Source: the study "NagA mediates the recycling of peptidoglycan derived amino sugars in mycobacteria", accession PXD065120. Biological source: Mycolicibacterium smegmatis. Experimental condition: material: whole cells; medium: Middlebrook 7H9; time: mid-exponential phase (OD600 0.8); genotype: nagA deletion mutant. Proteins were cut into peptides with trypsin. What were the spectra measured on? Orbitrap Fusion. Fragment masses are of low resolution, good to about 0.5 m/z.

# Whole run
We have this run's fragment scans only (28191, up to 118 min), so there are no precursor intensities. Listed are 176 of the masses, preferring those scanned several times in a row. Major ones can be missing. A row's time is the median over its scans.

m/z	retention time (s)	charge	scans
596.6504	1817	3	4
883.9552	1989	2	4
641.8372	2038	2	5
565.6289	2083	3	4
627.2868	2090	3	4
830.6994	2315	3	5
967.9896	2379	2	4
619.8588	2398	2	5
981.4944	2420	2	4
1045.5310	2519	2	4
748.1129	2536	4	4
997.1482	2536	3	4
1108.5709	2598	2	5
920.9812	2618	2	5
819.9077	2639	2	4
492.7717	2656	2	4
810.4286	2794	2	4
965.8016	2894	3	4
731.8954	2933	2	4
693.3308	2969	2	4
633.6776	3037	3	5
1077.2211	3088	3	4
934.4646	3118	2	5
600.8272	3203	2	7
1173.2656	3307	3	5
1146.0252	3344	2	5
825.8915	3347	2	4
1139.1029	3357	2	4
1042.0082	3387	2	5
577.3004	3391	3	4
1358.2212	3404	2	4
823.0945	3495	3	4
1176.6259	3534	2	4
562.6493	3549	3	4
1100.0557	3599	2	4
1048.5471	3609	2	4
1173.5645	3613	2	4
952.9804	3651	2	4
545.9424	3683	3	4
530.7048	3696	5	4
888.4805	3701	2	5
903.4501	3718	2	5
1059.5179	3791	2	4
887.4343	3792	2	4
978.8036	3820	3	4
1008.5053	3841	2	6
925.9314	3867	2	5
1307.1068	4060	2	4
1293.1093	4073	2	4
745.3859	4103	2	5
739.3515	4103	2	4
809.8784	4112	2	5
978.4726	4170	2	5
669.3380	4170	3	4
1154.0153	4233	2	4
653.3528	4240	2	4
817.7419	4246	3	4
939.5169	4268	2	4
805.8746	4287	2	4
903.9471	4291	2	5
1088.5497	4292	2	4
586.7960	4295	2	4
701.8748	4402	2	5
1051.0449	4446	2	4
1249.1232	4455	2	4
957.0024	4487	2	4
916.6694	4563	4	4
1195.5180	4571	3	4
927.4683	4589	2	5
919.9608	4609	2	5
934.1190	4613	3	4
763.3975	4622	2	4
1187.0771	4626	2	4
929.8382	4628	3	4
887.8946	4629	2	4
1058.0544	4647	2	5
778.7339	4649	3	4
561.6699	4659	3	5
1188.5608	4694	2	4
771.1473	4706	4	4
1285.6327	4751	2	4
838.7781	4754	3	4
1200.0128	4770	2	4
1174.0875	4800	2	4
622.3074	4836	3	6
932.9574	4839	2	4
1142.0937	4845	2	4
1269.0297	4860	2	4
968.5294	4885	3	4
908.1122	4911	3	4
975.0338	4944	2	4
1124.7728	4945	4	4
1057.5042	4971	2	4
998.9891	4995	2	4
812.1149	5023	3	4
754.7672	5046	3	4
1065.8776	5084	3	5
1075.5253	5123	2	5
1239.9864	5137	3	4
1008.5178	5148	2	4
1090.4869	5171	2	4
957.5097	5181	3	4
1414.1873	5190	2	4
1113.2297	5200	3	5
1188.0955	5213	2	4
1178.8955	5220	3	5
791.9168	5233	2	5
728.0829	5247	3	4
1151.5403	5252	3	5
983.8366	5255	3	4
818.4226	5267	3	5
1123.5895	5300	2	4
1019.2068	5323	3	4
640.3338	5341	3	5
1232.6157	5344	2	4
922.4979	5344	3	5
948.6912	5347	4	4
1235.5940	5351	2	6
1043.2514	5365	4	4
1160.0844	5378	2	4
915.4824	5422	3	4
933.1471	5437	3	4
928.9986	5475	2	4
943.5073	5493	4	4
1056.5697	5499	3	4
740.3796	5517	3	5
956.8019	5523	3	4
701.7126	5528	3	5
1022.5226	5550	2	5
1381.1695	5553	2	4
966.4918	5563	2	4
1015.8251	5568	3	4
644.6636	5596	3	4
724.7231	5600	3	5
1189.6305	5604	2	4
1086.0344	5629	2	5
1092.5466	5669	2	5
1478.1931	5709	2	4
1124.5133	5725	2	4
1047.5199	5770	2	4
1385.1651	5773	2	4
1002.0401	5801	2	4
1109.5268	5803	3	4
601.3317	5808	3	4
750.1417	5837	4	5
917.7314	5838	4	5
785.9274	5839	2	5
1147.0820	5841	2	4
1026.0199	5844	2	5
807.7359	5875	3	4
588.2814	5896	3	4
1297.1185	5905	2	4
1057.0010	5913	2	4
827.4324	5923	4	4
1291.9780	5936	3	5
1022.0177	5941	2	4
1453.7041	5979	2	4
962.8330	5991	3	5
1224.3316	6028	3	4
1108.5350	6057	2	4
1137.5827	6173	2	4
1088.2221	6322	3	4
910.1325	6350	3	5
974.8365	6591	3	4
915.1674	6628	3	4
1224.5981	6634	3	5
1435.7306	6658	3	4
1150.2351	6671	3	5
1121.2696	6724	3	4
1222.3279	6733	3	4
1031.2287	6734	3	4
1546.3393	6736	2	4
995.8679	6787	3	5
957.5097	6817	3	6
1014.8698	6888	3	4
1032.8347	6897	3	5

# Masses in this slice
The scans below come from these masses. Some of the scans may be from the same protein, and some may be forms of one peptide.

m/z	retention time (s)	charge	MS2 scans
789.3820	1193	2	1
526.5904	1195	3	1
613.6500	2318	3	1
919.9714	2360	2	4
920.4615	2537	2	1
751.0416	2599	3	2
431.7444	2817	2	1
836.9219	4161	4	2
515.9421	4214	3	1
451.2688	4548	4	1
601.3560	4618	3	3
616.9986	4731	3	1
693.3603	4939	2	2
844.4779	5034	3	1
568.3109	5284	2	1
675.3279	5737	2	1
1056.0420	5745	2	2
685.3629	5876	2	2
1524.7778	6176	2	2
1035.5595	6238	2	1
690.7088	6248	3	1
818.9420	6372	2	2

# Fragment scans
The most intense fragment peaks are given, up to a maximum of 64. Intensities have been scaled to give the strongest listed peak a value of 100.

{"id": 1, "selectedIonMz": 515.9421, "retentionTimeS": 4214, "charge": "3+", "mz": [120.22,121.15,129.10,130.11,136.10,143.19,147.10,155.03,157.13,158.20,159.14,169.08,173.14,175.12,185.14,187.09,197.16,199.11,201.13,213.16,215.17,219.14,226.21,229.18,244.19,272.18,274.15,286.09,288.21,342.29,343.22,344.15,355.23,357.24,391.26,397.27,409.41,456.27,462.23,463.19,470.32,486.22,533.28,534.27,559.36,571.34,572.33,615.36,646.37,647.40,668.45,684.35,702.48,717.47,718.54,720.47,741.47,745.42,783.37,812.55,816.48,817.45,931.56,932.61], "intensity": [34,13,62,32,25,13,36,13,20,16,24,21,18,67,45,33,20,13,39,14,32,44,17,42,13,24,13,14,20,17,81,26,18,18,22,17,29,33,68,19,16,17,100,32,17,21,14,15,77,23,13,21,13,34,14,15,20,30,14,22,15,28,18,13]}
Fragment annotation:
mz,ion
175.12,y1
391.26,y3
462.23,y4
533.28,y5
646.37,y6
745.42,y7
931.56,y9
559.36,y11++
229.18,b2
342.29,b3
486.22,b5
615.36,b6
702.48,b7
157.13,y1-H2O
272.18,y2-H2O
684.35,b7-H2O
783.37,b8-H2O
201.13,a2
463.19,y4 isotope
534.27,y5 isotope
647.40,y6 isotope
932.61,y9 isotope
Proposed peptide: VEISGESVVLAATDR
Assignment confidence: confident
Other candidates: none found
Protein: Beta sliding clamp (dnaN, A0QND6)

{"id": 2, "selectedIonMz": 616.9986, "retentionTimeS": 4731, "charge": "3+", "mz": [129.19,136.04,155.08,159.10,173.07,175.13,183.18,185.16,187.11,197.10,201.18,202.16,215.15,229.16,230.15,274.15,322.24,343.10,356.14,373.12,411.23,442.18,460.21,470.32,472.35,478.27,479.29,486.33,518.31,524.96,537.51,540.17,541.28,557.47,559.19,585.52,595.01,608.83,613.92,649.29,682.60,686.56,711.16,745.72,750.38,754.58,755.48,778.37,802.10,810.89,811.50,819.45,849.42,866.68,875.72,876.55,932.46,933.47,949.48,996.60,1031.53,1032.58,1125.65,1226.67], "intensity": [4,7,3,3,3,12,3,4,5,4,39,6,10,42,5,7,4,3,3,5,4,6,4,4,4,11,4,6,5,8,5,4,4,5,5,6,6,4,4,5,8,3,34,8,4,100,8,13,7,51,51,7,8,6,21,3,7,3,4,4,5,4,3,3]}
Against scan 1, the neutral mass is about 303.17 Da heavier. Shared peaks include scan 1's b2, b5 and y1. Shifted by that mass, divided by the ion's charge: that scan's y6 to 949.48 (y8 here), y11++ to 711.16 (y13++ here).
Fragment annotation:
mz,ion
175.13,y1
322.24,y2
478.27,y3
949.48,y8
524.96,y9++
682.60,y12++
711.16,y13++
754.58,y14++
810.89,y15++
875.72,y16++
229.16,b2
215.15,b4++
486.33,b5
686.56,b14++
819.45,y7-NH3
411.23,b4-H2O
201.18,a2
479.29,y3 isotope
Proposed peptide: VEISGESVVLAATDRFR
Assignment confidence: confident
Other candidates: none found
Protein: Beta sliding clamp (dnaN, A0QND6)

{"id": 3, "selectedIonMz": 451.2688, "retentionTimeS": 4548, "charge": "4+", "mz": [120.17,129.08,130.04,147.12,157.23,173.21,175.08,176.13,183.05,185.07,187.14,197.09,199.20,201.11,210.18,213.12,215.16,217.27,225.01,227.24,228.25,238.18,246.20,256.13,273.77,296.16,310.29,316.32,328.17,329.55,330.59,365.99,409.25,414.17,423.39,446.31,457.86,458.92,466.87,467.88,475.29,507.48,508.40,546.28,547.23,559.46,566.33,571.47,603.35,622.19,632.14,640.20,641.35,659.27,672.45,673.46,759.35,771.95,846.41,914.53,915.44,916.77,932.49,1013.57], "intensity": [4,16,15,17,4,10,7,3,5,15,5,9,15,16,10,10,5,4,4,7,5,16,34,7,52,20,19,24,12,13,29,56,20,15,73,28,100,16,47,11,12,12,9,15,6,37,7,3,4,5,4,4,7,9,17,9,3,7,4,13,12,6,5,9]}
Fragment annotation:
mz,ion
147.12,y1
246.20,y2
173.21,y3++
446.31,y4
559.46,y5
672.45,y6
225.01,b2
475.29,b4
238.18,b4++
546.28,b5
273.77,b5++
659.27,b6
365.99,b7++
423.39,b8++
932.49,b9
466.87,b9++
129.08,y1-H2O
641.35,b6-H2O
457.86,b9-H2O++
1013.57,b10-H2O
507.48,b10-H2O++
197.09,a2
310.29,a3
547.23,b5 isotope
673.46,y6 isotope
Proposed peptide: HSLHALADSVVLLTVVK
Assignment confidence: confident
Other candidates: none found
Protein: Cupin domain protein (MSMEG_5707, A0R452)

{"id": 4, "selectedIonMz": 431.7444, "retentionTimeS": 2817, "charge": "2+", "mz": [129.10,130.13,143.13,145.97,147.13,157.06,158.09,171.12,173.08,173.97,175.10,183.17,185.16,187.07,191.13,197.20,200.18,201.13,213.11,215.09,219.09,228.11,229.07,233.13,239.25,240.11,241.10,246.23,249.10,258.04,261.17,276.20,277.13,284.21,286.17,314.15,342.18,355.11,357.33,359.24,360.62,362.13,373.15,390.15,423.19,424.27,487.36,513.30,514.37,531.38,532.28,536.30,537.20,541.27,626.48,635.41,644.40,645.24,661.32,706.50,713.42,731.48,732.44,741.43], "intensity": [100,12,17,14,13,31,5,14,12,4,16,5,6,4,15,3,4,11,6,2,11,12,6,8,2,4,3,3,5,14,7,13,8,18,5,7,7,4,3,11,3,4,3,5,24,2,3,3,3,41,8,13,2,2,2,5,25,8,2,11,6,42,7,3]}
Fragment annotation:
mz,ion
175.10,y1
246.23,y2
359.24,y3
531.38,y5
644.40,y6
731.48,y7
219.09,b2
157.06,y1-H2O
228.11,y2-H2O
342.18,y3-NH3
513.30,y5-H2O
626.48,y6-H2O
713.42,y7-H2O
201.13,b2-H2O
314.15,b3-H2O
191.13,a2
532.28,y5 isotope
645.24,y6 isotope
732.44,y7 isotope
Proposed peptide: MSLTALAR
Assignment confidence: confident
Other candidates: none found
Protein: Cupin domain protein (MSMEG_5707, A0R452)

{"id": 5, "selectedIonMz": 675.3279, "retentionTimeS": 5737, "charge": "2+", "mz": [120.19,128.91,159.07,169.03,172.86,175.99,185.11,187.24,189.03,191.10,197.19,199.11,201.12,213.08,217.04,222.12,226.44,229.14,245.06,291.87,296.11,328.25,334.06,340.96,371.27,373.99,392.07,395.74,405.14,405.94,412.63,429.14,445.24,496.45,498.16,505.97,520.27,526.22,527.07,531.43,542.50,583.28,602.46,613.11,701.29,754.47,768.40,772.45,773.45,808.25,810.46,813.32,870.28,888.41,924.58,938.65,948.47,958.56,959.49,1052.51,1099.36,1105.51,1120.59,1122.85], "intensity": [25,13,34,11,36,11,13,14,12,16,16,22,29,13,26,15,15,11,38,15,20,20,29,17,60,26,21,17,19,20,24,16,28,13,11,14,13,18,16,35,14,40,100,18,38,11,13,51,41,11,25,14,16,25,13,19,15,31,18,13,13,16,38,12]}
Fragment annotation:
mz,ion
531.43,y4
602.46,y5
701.29,y6
772.45,y7
958.56,y9
1105.51,y10
245.06,b2
392.07,b3
229.14,y2-NH3
328.25,y3-NH3
373.99,b3-H2O
445.24,b4-H2O
217.04,a2
120.19,F immonium
159.07,W immonium
959.49,y9 isotope
Proposed peptide: EDFADAVAWVAR
Assignment confidence: confident
Other candidates: none found
Protein: Beta sliding clamp (dnaN, A0QND6)

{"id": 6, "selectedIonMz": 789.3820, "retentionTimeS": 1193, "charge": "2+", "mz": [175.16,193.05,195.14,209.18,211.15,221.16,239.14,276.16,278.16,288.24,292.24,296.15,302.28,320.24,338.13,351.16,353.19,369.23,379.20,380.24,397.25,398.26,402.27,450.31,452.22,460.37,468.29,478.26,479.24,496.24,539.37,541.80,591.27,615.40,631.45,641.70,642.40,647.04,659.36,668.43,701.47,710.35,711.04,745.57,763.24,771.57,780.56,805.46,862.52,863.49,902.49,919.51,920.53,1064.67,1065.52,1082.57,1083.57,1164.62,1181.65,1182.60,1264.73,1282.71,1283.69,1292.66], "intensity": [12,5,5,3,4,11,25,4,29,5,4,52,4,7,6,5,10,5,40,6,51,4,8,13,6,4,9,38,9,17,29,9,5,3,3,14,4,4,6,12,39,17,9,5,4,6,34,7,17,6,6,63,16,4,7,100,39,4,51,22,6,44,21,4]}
Fragment annotation:
mz,ion
175.16,y1
288.24,y2
402.27,y3
539.37,y4
668.43,y5
805.46,y6
862.52,y7
919.51,y8
460.37,y8++
1082.57,y9
541.80,y9++
1181.65,y10
591.27,y10++
1282.71,y11
710.35,y12++
296.15,b3
397.25,b4
496.24,b5
659.36,b6
902.49,y8-NH3
1064.67,y9-H2O
1065.52,y9-NH3
1164.62,y10-NH3
1264.73,y11-H2O
701.47,y12-H2O++
278.16,b3-H2O
379.20,b4-H2O
478.26,b5-H2O
369.23,a4
468.29,a5
631.45,a6
780.56,p-H2O++
398.26,b4 isotope
479.24,b5-H2O isotope
863.49,y7 isotope
920.53,y8 isotope
1083.57,y9 isotope
1182.60,y10 isotope
1283.69,y11 isotope
Proposed peptide: SAHTVYGGHEHNLR
Assignment confidence: confident
Other candidates: none found
Protein: Cupin domain protein (MSMEG_5707, A0R452)

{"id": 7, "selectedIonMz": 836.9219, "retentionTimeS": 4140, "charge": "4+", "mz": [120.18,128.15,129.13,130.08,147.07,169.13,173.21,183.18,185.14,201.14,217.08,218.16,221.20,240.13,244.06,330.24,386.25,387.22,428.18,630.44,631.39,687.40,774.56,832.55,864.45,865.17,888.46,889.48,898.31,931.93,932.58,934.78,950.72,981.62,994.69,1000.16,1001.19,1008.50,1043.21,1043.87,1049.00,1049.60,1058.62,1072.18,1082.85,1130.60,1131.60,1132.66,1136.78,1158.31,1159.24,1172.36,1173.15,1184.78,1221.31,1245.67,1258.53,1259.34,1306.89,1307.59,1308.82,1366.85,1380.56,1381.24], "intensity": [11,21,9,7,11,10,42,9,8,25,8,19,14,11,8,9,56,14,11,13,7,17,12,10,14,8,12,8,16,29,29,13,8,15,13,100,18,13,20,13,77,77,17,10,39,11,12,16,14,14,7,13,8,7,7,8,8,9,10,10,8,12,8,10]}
Fragment annotation:
mz,ion
147.07,y1
218.16,y2
386.25,y4
630.44,y6
687.40,y7
774.56,y8
888.46,y10
1130.60,y13
1245.67,y14
898.31,y28+++
931.93,y29+++
1000.16,y31+++
1049.00,y32+++
1082.85,y33+++
201.14,b2
1136.78,b22++
1172.36,b23++
183.18,b2-H2O
330.24,b3-H2O
173.21,a2
864.45,b16++ or y27+++
120.18,F immonium
631.39,y6 isotope
889.48,y10 isotope
Proposed peptide: VTFGFTTPSRPAVLRPAGEDDGANGGSGPFPAAK
Assignment confidence: confident
Other candidates: none found
Protein: Beta sliding clamp (dnaN, A0QND6)

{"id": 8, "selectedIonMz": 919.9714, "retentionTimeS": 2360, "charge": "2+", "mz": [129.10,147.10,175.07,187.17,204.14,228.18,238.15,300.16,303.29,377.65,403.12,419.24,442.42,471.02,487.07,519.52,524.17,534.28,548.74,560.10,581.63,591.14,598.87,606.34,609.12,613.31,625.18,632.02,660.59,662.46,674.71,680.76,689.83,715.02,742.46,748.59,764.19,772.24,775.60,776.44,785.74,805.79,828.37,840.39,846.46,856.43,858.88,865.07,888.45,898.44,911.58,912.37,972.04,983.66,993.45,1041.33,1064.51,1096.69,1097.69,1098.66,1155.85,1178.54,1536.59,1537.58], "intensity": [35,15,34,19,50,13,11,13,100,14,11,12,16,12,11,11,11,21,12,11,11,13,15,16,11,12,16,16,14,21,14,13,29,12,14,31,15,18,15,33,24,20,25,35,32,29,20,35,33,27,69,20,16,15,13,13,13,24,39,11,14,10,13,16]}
Fragment annotation:
mz,ion
147.10,y1
204.14,y2
303.29,y3
775.60,y9
846.46,y10
1096.69,y12
129.10,b2
993.45,b10
1064.51,b11
187.17,y2-NH3
662.46,y8 or y14++
Proposed peptide: AGTDGNQVHLALGSGASVGK
Assignment confidence: confident
Other candidates: none found
Protein: Beta sliding clamp (dnaN, A0QND6)

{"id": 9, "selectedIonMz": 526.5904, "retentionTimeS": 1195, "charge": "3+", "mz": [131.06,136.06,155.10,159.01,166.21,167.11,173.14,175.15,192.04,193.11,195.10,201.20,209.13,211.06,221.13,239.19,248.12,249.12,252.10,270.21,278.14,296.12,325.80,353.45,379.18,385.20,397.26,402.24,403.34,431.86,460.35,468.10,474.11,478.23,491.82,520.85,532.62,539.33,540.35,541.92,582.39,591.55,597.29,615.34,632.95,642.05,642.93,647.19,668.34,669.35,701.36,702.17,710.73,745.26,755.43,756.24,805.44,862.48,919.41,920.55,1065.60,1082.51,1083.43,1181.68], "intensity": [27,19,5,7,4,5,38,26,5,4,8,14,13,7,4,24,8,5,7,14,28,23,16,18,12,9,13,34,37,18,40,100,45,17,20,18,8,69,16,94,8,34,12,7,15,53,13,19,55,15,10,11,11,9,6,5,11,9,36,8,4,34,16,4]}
The same neutral mass as scan 6, at another charge and at about the same time. Shared peaks include that scan's y7, y8, y8++, y9, y9++, y10, y10++ and y12++.
Fragment annotation:
mz,ion
175.15,y1
402.24,y3
539.33,y4
668.34,y5
805.44,y6
403.34,y6++
862.48,y7
431.86,y7++
919.41,y8
460.35,y8++
1082.51,y9
541.92,y9++
1181.68,y10
591.55,y10++
642.05,y11++
710.73,y12++
474.11,y12+++
159.01,b2
296.12,b3
397.26,b4
385.20,y3-NH3
582.39,y10-H2O++
632.95,y11-H2O++
701.36,y12-H2O++
278.14,b3-H2O
379.18,b4-H2O
478.23,b5-H2O
755.43,b8-H2O
131.06,a2
270.21,y2-H2O or y4++
136.06,Y immonium
540.35,y4 isotope
669.35,y5 isotope
920.55,y8 isotope
1083.43,y9 isotope
Proposed peptide: SAHTVYGGHEHNLR
Assignment confidence: confident
Other candidates: none found
Protein: Cupin domain protein (MSMEG_5707, A0R452)

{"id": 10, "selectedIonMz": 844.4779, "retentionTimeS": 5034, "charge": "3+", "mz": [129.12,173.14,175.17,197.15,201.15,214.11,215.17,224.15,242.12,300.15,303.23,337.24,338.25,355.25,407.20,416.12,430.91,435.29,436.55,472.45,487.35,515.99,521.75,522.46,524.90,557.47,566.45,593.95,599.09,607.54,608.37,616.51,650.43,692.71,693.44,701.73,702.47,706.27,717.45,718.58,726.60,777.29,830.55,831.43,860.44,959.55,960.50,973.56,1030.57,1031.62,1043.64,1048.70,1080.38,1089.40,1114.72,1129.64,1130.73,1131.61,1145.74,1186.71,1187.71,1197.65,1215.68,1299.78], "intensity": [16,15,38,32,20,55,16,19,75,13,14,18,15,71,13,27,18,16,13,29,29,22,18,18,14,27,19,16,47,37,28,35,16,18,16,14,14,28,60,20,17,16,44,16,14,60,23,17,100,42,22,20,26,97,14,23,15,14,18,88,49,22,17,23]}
Fragment annotation:
mz,ion
175.17,y1
303.23,y2
487.35,y4
616.51,y5
717.45,y6
830.55,y7
959.55,y8
1030.57,y9
515.99,y9++
1129.64,y10
1186.71,y11
593.95,y11++
1299.78,y12
650.43,y12++
1089.40,y21++
726.60,y21+++
1145.74,y22++
242.12,b2
355.25,b3
566.45,b11++
224.15,b2-H2O
337.24,b3-H2O
435.29,b4-NH3
1043.64,b10-NH3
1215.68,b12-NH3
214.11,a2
718.58,y6 isotope
831.43,y7 isotope
960.50,y8 isotope
1031.62,y9 isotope
1130.73,y10 isotope
1187.71,y11 isotope
Proposed peptide: QLLPAEHTAVATIGVAELTEAIKR
Assignment confidence: confident
Other candidates: none found
Protein: Beta sliding clamp (dnaN, A0QND6)

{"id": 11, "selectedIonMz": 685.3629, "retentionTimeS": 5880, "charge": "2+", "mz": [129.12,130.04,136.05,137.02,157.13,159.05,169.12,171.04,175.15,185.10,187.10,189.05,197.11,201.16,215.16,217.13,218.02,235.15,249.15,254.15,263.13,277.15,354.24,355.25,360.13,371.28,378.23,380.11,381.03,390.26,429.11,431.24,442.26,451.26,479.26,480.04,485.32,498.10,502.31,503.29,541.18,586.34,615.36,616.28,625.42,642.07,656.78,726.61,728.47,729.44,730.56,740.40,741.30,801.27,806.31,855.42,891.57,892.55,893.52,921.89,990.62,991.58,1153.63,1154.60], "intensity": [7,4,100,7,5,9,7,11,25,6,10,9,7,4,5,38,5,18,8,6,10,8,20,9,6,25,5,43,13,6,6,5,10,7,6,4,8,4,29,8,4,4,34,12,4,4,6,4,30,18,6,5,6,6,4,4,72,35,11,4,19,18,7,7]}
Fragment annotation:
mz,ion
175.15,y1
371.28,y3
502.31,y4
615.36,y5
728.47,y6
891.57,y7
990.62,y8
1153.63,y9
217.13,b2
380.11,b3
479.26,b4
157.13,y1-H2O
354.24,y3-NH3
485.32,y4-NH3
189.05,a2
451.26,a4
136.05,Y immonium
381.03,b3 isotope
503.29,y4 isotope
616.28,y5 isotope
729.44,y6 isotope
892.55,y7 isotope
Proposed peptide: TDYVYLLMPVR
Assignment confidence: confident
Other candidates: none found
Protein: Beta sliding clamp (dnaN, A0QND6)

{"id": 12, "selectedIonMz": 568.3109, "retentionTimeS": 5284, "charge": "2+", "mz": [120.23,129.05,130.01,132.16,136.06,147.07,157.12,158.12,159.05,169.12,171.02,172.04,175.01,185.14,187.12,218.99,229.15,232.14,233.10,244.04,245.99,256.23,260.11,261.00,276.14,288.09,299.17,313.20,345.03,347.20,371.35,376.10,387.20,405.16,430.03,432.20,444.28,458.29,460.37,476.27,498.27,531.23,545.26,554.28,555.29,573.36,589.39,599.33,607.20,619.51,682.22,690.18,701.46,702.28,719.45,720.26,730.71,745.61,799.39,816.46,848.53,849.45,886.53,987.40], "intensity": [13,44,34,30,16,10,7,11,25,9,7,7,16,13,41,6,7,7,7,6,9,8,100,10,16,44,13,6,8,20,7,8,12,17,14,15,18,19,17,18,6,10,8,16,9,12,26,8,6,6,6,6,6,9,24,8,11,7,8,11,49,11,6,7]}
Fragment annotation:
mz,ion
147.07,y1
444.28,y4
719.45,y6
848.53,y7
288.09,b2
129.05,y1-H2O
701.46,y6-H2O
260.11,a2 or y2
159.05,W immonium
720.26,y6 isotope
849.45,y7 isotope
Proposed peptide: TWEFQALLK
Assignment confidence: probable
Other candidates: none found
Protein: Bifunctional glutamine synthetase adenylyltransferase/adenylyl-removing enzyme (glnE, A0R082)

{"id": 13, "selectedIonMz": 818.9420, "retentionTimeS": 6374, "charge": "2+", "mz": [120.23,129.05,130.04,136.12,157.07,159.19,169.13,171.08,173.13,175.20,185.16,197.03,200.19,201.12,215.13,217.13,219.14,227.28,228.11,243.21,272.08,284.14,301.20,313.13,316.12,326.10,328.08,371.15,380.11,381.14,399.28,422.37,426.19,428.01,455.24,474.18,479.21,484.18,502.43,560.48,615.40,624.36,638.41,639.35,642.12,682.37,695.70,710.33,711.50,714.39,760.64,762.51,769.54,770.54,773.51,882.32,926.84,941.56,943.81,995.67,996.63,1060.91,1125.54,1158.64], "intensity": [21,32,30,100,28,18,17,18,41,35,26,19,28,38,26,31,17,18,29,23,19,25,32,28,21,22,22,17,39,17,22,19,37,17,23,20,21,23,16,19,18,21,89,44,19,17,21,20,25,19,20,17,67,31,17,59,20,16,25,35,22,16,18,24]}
Relative to scan 11, the neutral mass is about 267.16 Da heavier. Recurring here: that scan's b2, b3 and b4. Shifted by that mass: that scan's y3 to 638.41 (y6 here), y4 to 769.54 (y7 here), y6 to 995.67 (y9 here), y7 to 1158.64 (y10 here).
Fragment annotation:
mz,ion
173.13,y2
638.41,y6
769.54,y7
995.67,y9
1158.64,y10
217.13,b2
380.11,b3
479.21,b4
624.36,b5-H2O
136.12,Y immonium
639.35,y6 isotope
770.54,y7 isotope
996.63,y9 isotope
Proposed peptide: TDYVYLLMPVRLPG
Assignment confidence: confident
Other candidates: none found
Protein: Beta sliding clamp (dnaN, A0QND6)

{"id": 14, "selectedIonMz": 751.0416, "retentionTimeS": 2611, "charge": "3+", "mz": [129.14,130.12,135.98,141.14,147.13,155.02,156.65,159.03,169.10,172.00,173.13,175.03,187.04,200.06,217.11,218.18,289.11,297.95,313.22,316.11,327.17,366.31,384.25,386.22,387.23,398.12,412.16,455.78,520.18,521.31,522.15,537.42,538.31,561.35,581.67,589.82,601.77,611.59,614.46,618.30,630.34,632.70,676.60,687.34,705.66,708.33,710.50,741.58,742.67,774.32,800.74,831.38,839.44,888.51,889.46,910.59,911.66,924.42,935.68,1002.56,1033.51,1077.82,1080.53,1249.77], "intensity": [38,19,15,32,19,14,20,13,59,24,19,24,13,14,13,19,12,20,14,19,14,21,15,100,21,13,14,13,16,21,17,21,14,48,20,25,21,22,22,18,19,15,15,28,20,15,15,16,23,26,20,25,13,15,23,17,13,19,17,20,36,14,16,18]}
Compared with scan 7, this peptide measures about 1093.56 Da lighter. Shared peaks include scan 7's y1, y2, y4, y6, y7 and y10. Shifted by that mass, divided by the ion's charge: that scan's b22++ to 589.82 (b12++ here).
Fragment annotation:
mz,ion
147.13,y1
218.18,y2
289.11,y3
386.22,y4
630.34,y6
687.34,y7
831.38,y9
888.51,y10
1002.56,y11
1077.82,y23++
169.10,b2
561.35,b11++
589.82,b12++
1249.77,b13
129.14,y1-H2O
200.06,y2-H2O
141.14,a2
537.42,b5 or y12++
387.23,y4 isotope
Proposed peptide: PAVLRPAGEDDGANGGSGPFPAAK
Assignment confidence: confident
Other candidates: none found
Protein: Beta sliding clamp (dnaN, A0QND6)

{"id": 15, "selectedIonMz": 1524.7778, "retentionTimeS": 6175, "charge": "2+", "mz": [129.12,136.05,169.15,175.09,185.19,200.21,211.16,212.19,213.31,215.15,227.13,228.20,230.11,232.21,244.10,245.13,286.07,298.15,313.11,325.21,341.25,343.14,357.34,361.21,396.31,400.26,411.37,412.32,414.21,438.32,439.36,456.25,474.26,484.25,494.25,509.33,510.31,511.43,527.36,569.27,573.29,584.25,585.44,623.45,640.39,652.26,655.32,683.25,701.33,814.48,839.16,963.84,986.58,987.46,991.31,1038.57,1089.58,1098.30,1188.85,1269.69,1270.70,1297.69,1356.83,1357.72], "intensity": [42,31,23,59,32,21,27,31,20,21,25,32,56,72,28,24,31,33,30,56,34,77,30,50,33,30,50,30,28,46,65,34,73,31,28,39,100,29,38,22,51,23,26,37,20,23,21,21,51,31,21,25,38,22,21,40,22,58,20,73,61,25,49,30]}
Fragment annotation:
mz,ion
175.09,y1
232.21,y2
361.21,y3
474.26,y4
573.29,y5
701.33,y6
814.48,y7
986.58,y9
1269.69,y12
1356.83,y13
1098.30,y21++
230.11,b2
343.14,b3
456.25,b4
527.36,b5
640.39,b6
1297.69,b13
215.15,y2-NH3
212.19,b2-H2O
325.21,b3-H2O
438.32,b4-H2O
509.33,b5-H2O
510.31,b5-NH3
623.45,b6-NH3
511.43,b5-NH3 isotope
987.46,y9 isotope
1270.70,y12 isotope
1357.72,y13 isotope
Proposed peptide: QTLIALVDGTGLDEHESPGEATLQVIEGR
Assignment confidence: confident
Other candidates: none found
Protein: Cupin domain protein (MSMEG_5707, A0R452)

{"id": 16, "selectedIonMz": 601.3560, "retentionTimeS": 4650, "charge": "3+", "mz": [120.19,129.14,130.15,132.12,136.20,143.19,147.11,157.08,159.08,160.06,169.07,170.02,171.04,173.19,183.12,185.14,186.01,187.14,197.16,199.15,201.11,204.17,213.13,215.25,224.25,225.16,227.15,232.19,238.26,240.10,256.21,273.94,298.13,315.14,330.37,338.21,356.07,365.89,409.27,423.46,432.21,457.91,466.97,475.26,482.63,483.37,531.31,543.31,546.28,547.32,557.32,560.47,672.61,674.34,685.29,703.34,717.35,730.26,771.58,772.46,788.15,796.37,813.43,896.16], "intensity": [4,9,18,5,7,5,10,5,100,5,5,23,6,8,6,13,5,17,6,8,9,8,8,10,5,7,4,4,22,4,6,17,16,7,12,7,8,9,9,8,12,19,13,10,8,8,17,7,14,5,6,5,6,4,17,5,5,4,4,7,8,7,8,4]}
Same neutral mass as scan 3, at another charge, but 2 min later. Recurring here: scan 3's b4++, b5, b5++, b7++, b8++, b9++, y1 and y6.
Fragment annotation:
mz,ion
147.11,y1
672.61,y6
771.58,y7
225.16,b2
338.21,b3
475.26,b4
238.26,b4++
159.08,b4+++
546.28,b5
273.94,b5++
330.37,b6++
730.26,b7
365.89,b7++
423.46,b8++
466.97,b9++
129.14,y1-H2O
130.15,y1-NH3
457.91,b9-H2O++
197.16,a2
547.32,b5 isotope
Proposed peptide: HSLHALADSVVLLTVVK
Assignment confidence: confident
Other candidates: none found
Protein: Cupin domain protein (MSMEG_5707, A0R452)

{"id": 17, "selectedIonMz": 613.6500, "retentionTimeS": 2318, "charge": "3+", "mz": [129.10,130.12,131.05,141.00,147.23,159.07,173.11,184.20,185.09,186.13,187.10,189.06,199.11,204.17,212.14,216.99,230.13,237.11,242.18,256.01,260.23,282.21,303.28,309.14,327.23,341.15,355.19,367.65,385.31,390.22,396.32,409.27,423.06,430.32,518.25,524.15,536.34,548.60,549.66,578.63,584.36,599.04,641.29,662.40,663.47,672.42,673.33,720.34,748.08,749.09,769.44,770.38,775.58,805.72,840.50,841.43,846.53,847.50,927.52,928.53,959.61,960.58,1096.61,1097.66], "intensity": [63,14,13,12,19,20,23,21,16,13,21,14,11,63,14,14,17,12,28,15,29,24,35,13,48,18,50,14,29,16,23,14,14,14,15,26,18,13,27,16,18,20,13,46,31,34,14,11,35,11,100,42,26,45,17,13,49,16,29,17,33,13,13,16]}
The same neutral mass as scan 8, at another charge. Recurring here: that scan's b2, y1, y2, y3, y9, y10 and y12.
Fragment annotation:
mz,ion
147.23,y1
204.17,y2
303.28,y3
390.22,y4
518.25,y6
662.40,y8
775.58,y9
846.53,y10
959.61,y11
1096.61,y12
748.08,y16++
805.72,y17++
129.10,b2
230.13,b3
212.14,b3-H2O
327.23,b4-H2O
847.50,y10 isotope
960.58,y11 isotope
Proposed peptide: AGTDGNQVHLALGSGASVGK
Assignment confidence: confident
Other candidates: none found
Protein: Beta sliding clamp (dnaN, A0QND6)

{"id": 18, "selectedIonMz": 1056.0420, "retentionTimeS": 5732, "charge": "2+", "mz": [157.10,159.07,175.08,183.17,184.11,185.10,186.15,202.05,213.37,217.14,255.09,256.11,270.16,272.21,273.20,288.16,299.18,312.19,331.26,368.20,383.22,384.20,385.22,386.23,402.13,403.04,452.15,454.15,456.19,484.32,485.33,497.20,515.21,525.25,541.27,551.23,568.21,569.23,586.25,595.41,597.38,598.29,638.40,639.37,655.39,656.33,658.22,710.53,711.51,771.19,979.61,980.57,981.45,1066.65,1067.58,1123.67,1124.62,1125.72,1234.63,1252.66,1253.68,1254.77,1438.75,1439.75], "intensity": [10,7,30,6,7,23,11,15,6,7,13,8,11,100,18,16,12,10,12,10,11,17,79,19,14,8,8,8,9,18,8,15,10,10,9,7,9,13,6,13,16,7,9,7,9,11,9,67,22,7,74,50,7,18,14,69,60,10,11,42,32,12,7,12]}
Fragment annotation:
mz,ion
175.08,y1
272.21,y2
385.22,y3
484.32,y4
597.38,y5
710.53,y6
979.61,y9
1066.65,y10
1123.67,y11
1252.66,y12
1438.75,y13
185.10,b2
299.18,b3
386.23,b4
515.21,b5
586.25,b6
255.09,y2-NH3
497.20,b5-H2O
568.21,b6-H2O
569.23,b6-NH3
655.39,b7-H2O
656.33,b7-NH3
157.10,a2 or y1-H2O
368.20,b4-H2O or y3-NH3
159.07,W immonium
598.29,y5 isotope
711.51,y6 isotope
980.57,y9 isotope
1067.58,y10 isotope
1124.62,y11 isotope
1253.68,y12 isotope
Proposed peptide: LANSEASWEGSPGDLLVIPR
Assignment confidence: confident
Other candidates: none found
Protein: Cupin domain protein (MSMEG_5707, A0R452)

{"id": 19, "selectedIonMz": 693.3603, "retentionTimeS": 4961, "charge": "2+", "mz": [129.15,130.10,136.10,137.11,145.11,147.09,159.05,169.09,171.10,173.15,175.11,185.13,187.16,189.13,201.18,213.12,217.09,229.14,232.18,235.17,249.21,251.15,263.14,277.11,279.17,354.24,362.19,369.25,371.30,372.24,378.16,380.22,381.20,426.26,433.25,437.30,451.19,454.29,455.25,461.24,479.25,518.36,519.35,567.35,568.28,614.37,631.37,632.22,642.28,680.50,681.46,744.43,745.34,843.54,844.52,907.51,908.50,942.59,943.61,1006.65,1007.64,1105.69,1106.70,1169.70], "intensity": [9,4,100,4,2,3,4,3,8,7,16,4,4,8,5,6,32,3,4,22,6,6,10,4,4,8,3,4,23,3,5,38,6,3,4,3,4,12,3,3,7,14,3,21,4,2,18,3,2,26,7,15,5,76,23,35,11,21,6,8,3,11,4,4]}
Relative to scan 11, the neutral mass is about 15.99 Da heavier. Recurring here: that scan's b2, b3, b4, y1 and y3. Shifted by that mass: scan 11's y4 to 518.36, y5 to 631.37, y6 to 744.43, y7 to 907.51, y8 to 1006.65.
Fragment annotation:
mz,ion
175.11,y1
371.30,y3
518.36,y4
631.37,y5
744.43,y6
907.51,y7
454.29,y7++
1006.65,y8
1169.70,y9
217.09,b2
380.22,b3
479.25,b4
642.28,b5
354.24,y3-NH3
362.19,b3-H2O
461.24,b4-H2O
189.13,a2
451.19,a4
136.10,Y immonium
372.24,y3 isotope
381.20,b3 isotope
519.35,y4 isotope
632.22,y5 isotope
745.34,y6 isotope
908.50,y7 isotope
1007.64,y8 isotope
Proposed peptide: TDYVYLLM(ox)PVR
Assignment confidence: confident
Other candidates: none found
Protein: Beta sliding clamp (dnaN, A0QND6)

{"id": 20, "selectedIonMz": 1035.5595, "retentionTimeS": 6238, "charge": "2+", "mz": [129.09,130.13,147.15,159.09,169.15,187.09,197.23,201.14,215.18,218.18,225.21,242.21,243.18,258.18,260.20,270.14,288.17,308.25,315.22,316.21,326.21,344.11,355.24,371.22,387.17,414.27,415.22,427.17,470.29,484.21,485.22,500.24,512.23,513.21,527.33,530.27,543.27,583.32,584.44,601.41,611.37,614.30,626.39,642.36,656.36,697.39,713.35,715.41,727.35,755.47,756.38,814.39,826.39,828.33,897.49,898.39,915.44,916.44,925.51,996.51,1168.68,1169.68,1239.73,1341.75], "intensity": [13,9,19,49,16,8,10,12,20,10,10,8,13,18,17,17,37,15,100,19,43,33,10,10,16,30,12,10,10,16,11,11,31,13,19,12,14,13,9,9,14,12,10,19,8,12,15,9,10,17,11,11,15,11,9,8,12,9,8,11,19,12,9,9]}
Fragment annotation:
mz,ion
147.15,y1
218.18,y2
315.22,y3
414.27,y4
527.33,y5
626.39,y6
697.39,y7
897.49,y9
996.51,y10
1168.68,y12
1239.73,y13
243.18,b2
344.11,b3
530.27,b4
129.09,y1-H2O
201.14,y2-NH3
225.21,b2-H2O
326.21,b3-H2O
512.23,b4-H2O
611.37,b5-H2O
215.18,a2
601.41,a5
159.09,W immonium
415.22,y4 isotope
513.21,b4-H2O isotope
1169.68,y12 isotope
Proposed peptide: ELTWVTTAGDVEAAVLVPAK
Assignment confidence: confident
Other candidates: none found
Protein: Beta sliding clamp (dnaN, A0QND6)

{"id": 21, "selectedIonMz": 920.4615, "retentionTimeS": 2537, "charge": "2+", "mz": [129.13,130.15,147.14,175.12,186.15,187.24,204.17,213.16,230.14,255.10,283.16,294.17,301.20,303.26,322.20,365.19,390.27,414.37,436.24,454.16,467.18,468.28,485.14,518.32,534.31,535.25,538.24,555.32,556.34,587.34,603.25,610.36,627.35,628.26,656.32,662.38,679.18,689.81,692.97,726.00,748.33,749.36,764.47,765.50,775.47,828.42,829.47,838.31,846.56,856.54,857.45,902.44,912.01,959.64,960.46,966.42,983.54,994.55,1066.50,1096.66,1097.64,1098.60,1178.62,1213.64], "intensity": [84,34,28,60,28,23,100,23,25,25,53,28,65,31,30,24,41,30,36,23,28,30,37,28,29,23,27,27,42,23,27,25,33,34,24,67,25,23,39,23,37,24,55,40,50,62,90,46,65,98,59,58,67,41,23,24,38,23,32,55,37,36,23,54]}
Relative to scan 8, this peptide measures about 0.98 Da heavier. The peaks in common include that scan's b2, y1, y2, y3, y9, y10 and y12.
Fragment annotation:
mz,ion
147.14,y1
204.17,y2
303.26,y3
390.27,y4
518.32,y6
662.38,y8
775.47,y9
846.56,y10
959.64,y11
1096.66,y12
856.54,y18++
129.13,b2
230.14,b3
994.55,b10
1178.62,b12
726.00,b16++
186.15,y2-H2O
587.34,y7-H2O
213.16,b3-NH3
627.35,b7-H2O
628.26,b7-NH3
960.46,y11 isotope
1097.64,y12 isotope
Proposed peptide: AGTDGNQ(deam)VHLALGSGASVGK
Assignment confidence: likely
Other candidates: AGTDGN(deam)QVHLALGSGASVGK - unlikely
Same sequence; the site is what is uncertain.
Protein: Beta sliding clamp (dnaN, A0QND6)

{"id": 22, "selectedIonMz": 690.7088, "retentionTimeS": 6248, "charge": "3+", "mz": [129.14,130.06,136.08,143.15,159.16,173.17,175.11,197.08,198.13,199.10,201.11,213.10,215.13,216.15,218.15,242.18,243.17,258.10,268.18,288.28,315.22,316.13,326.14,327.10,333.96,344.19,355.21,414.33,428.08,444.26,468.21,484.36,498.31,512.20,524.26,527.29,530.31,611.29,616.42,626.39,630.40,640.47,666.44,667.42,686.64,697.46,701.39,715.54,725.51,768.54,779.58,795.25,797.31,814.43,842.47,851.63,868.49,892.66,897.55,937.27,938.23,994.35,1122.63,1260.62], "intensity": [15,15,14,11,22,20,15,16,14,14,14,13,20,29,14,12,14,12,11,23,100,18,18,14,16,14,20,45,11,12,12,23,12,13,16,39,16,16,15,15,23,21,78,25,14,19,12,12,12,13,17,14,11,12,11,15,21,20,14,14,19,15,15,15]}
The same neutral mass as scan 20, in a different charge state and at about the same time. The peaks in common include scan 20's b4, y2, y3, y4, y5, y6, y7 and y9.
Fragment annotation:
mz,ion
218.15,y2
315.22,y3
414.33,y4
527.29,y5
626.39,y6
697.46,y7
768.54,y8
897.55,y9
243.17,b2
344.19,b3
530.31,b4
129.14,y1-H2O
130.06,y1-NH3
201.11,y2-NH3
326.14,b3-H2O
611.29,b5-H2O
215.13,a2
159.16,W immonium
Proposed peptide: ELTWVTTAGDVEAAVLVPAK
Assignment confidence: confident
Other candidates: none found
Protein: Beta sliding clamp (dnaN, A0QND6)

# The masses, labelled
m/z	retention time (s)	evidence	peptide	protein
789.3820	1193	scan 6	SAHTVYGGHEHNLR	Cupin domain protein (A0R452)
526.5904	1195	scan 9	SAHTVYGGHEHNLR	Cupin domain protein (A0R452)
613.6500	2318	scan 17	AGTDGNQVHLALGSGASVGK	dnaN
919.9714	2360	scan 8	AGTDGNQVHLALGSGASVGK	dnaN
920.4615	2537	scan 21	AGTDGNQ(deam)VHLALGSGASVGK (site uncertain)	dnaN
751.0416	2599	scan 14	PAVLRPAGEDDGANGGSGPFPAAK	dnaN
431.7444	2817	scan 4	MSLTALAR	Cupin domain protein (A0R452)
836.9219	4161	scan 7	VTFGFTTPSRPAVLRPAGEDDGANGGSGPFPAAK	dnaN
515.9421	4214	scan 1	VEISGESVVLAATDR	dnaN
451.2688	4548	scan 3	HSLHALADSVVLLTVVK	Cupin domain protein (A0R452)
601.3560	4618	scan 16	HSLHALADSVVLLTVVK	Cupin domain protein (A0R452)
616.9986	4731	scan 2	VEISGESVVLAATDRFR	dnaN
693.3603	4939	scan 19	TDYVYLLM(ox)PVR	dnaN
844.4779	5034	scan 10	QLLPAEHTAVATIGVAELTEAIKR	dnaN
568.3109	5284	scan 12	TWEFQALLK	glnE
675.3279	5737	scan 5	EDFADAVAWVAR	dnaN
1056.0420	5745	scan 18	LANSEASWEGSPGDLLVIPR	Cupin domain protein (A0R452)
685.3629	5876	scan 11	TDYVYLLMPVR	dnaN
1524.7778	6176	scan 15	QTLIALVDGTGLDEHESPGEATLQVIEGR	Cupin domain protein (A0R452)
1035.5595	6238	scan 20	ELTWVTTAGDVEAAVLVPAK	dnaN
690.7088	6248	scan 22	ELTWVTTAGDVEAAVLVPAK	dnaN
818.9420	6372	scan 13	TDYVYLLMPVRLPG	dnaN

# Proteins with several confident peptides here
- Scans 1, 2, 5, 7, 8, 10, 11, 13, 14, 17, 19, 20, 21 and 22: 10 peptides of Beta sliding clamp (dnaN, A0QND6). These scans cover residues 18-29, 167-183, 188-207, 215-234, 261-284 and 350-397 of its 397 residues.
- Scans 3, 4, 6, 9, 15, 16 and 18: 5 peptides of Cupin domain protein (MSMEG_5707, A0R452). These scans cover residues 7-14, 28-70, 73-92 and 95-111 of its 117 residues.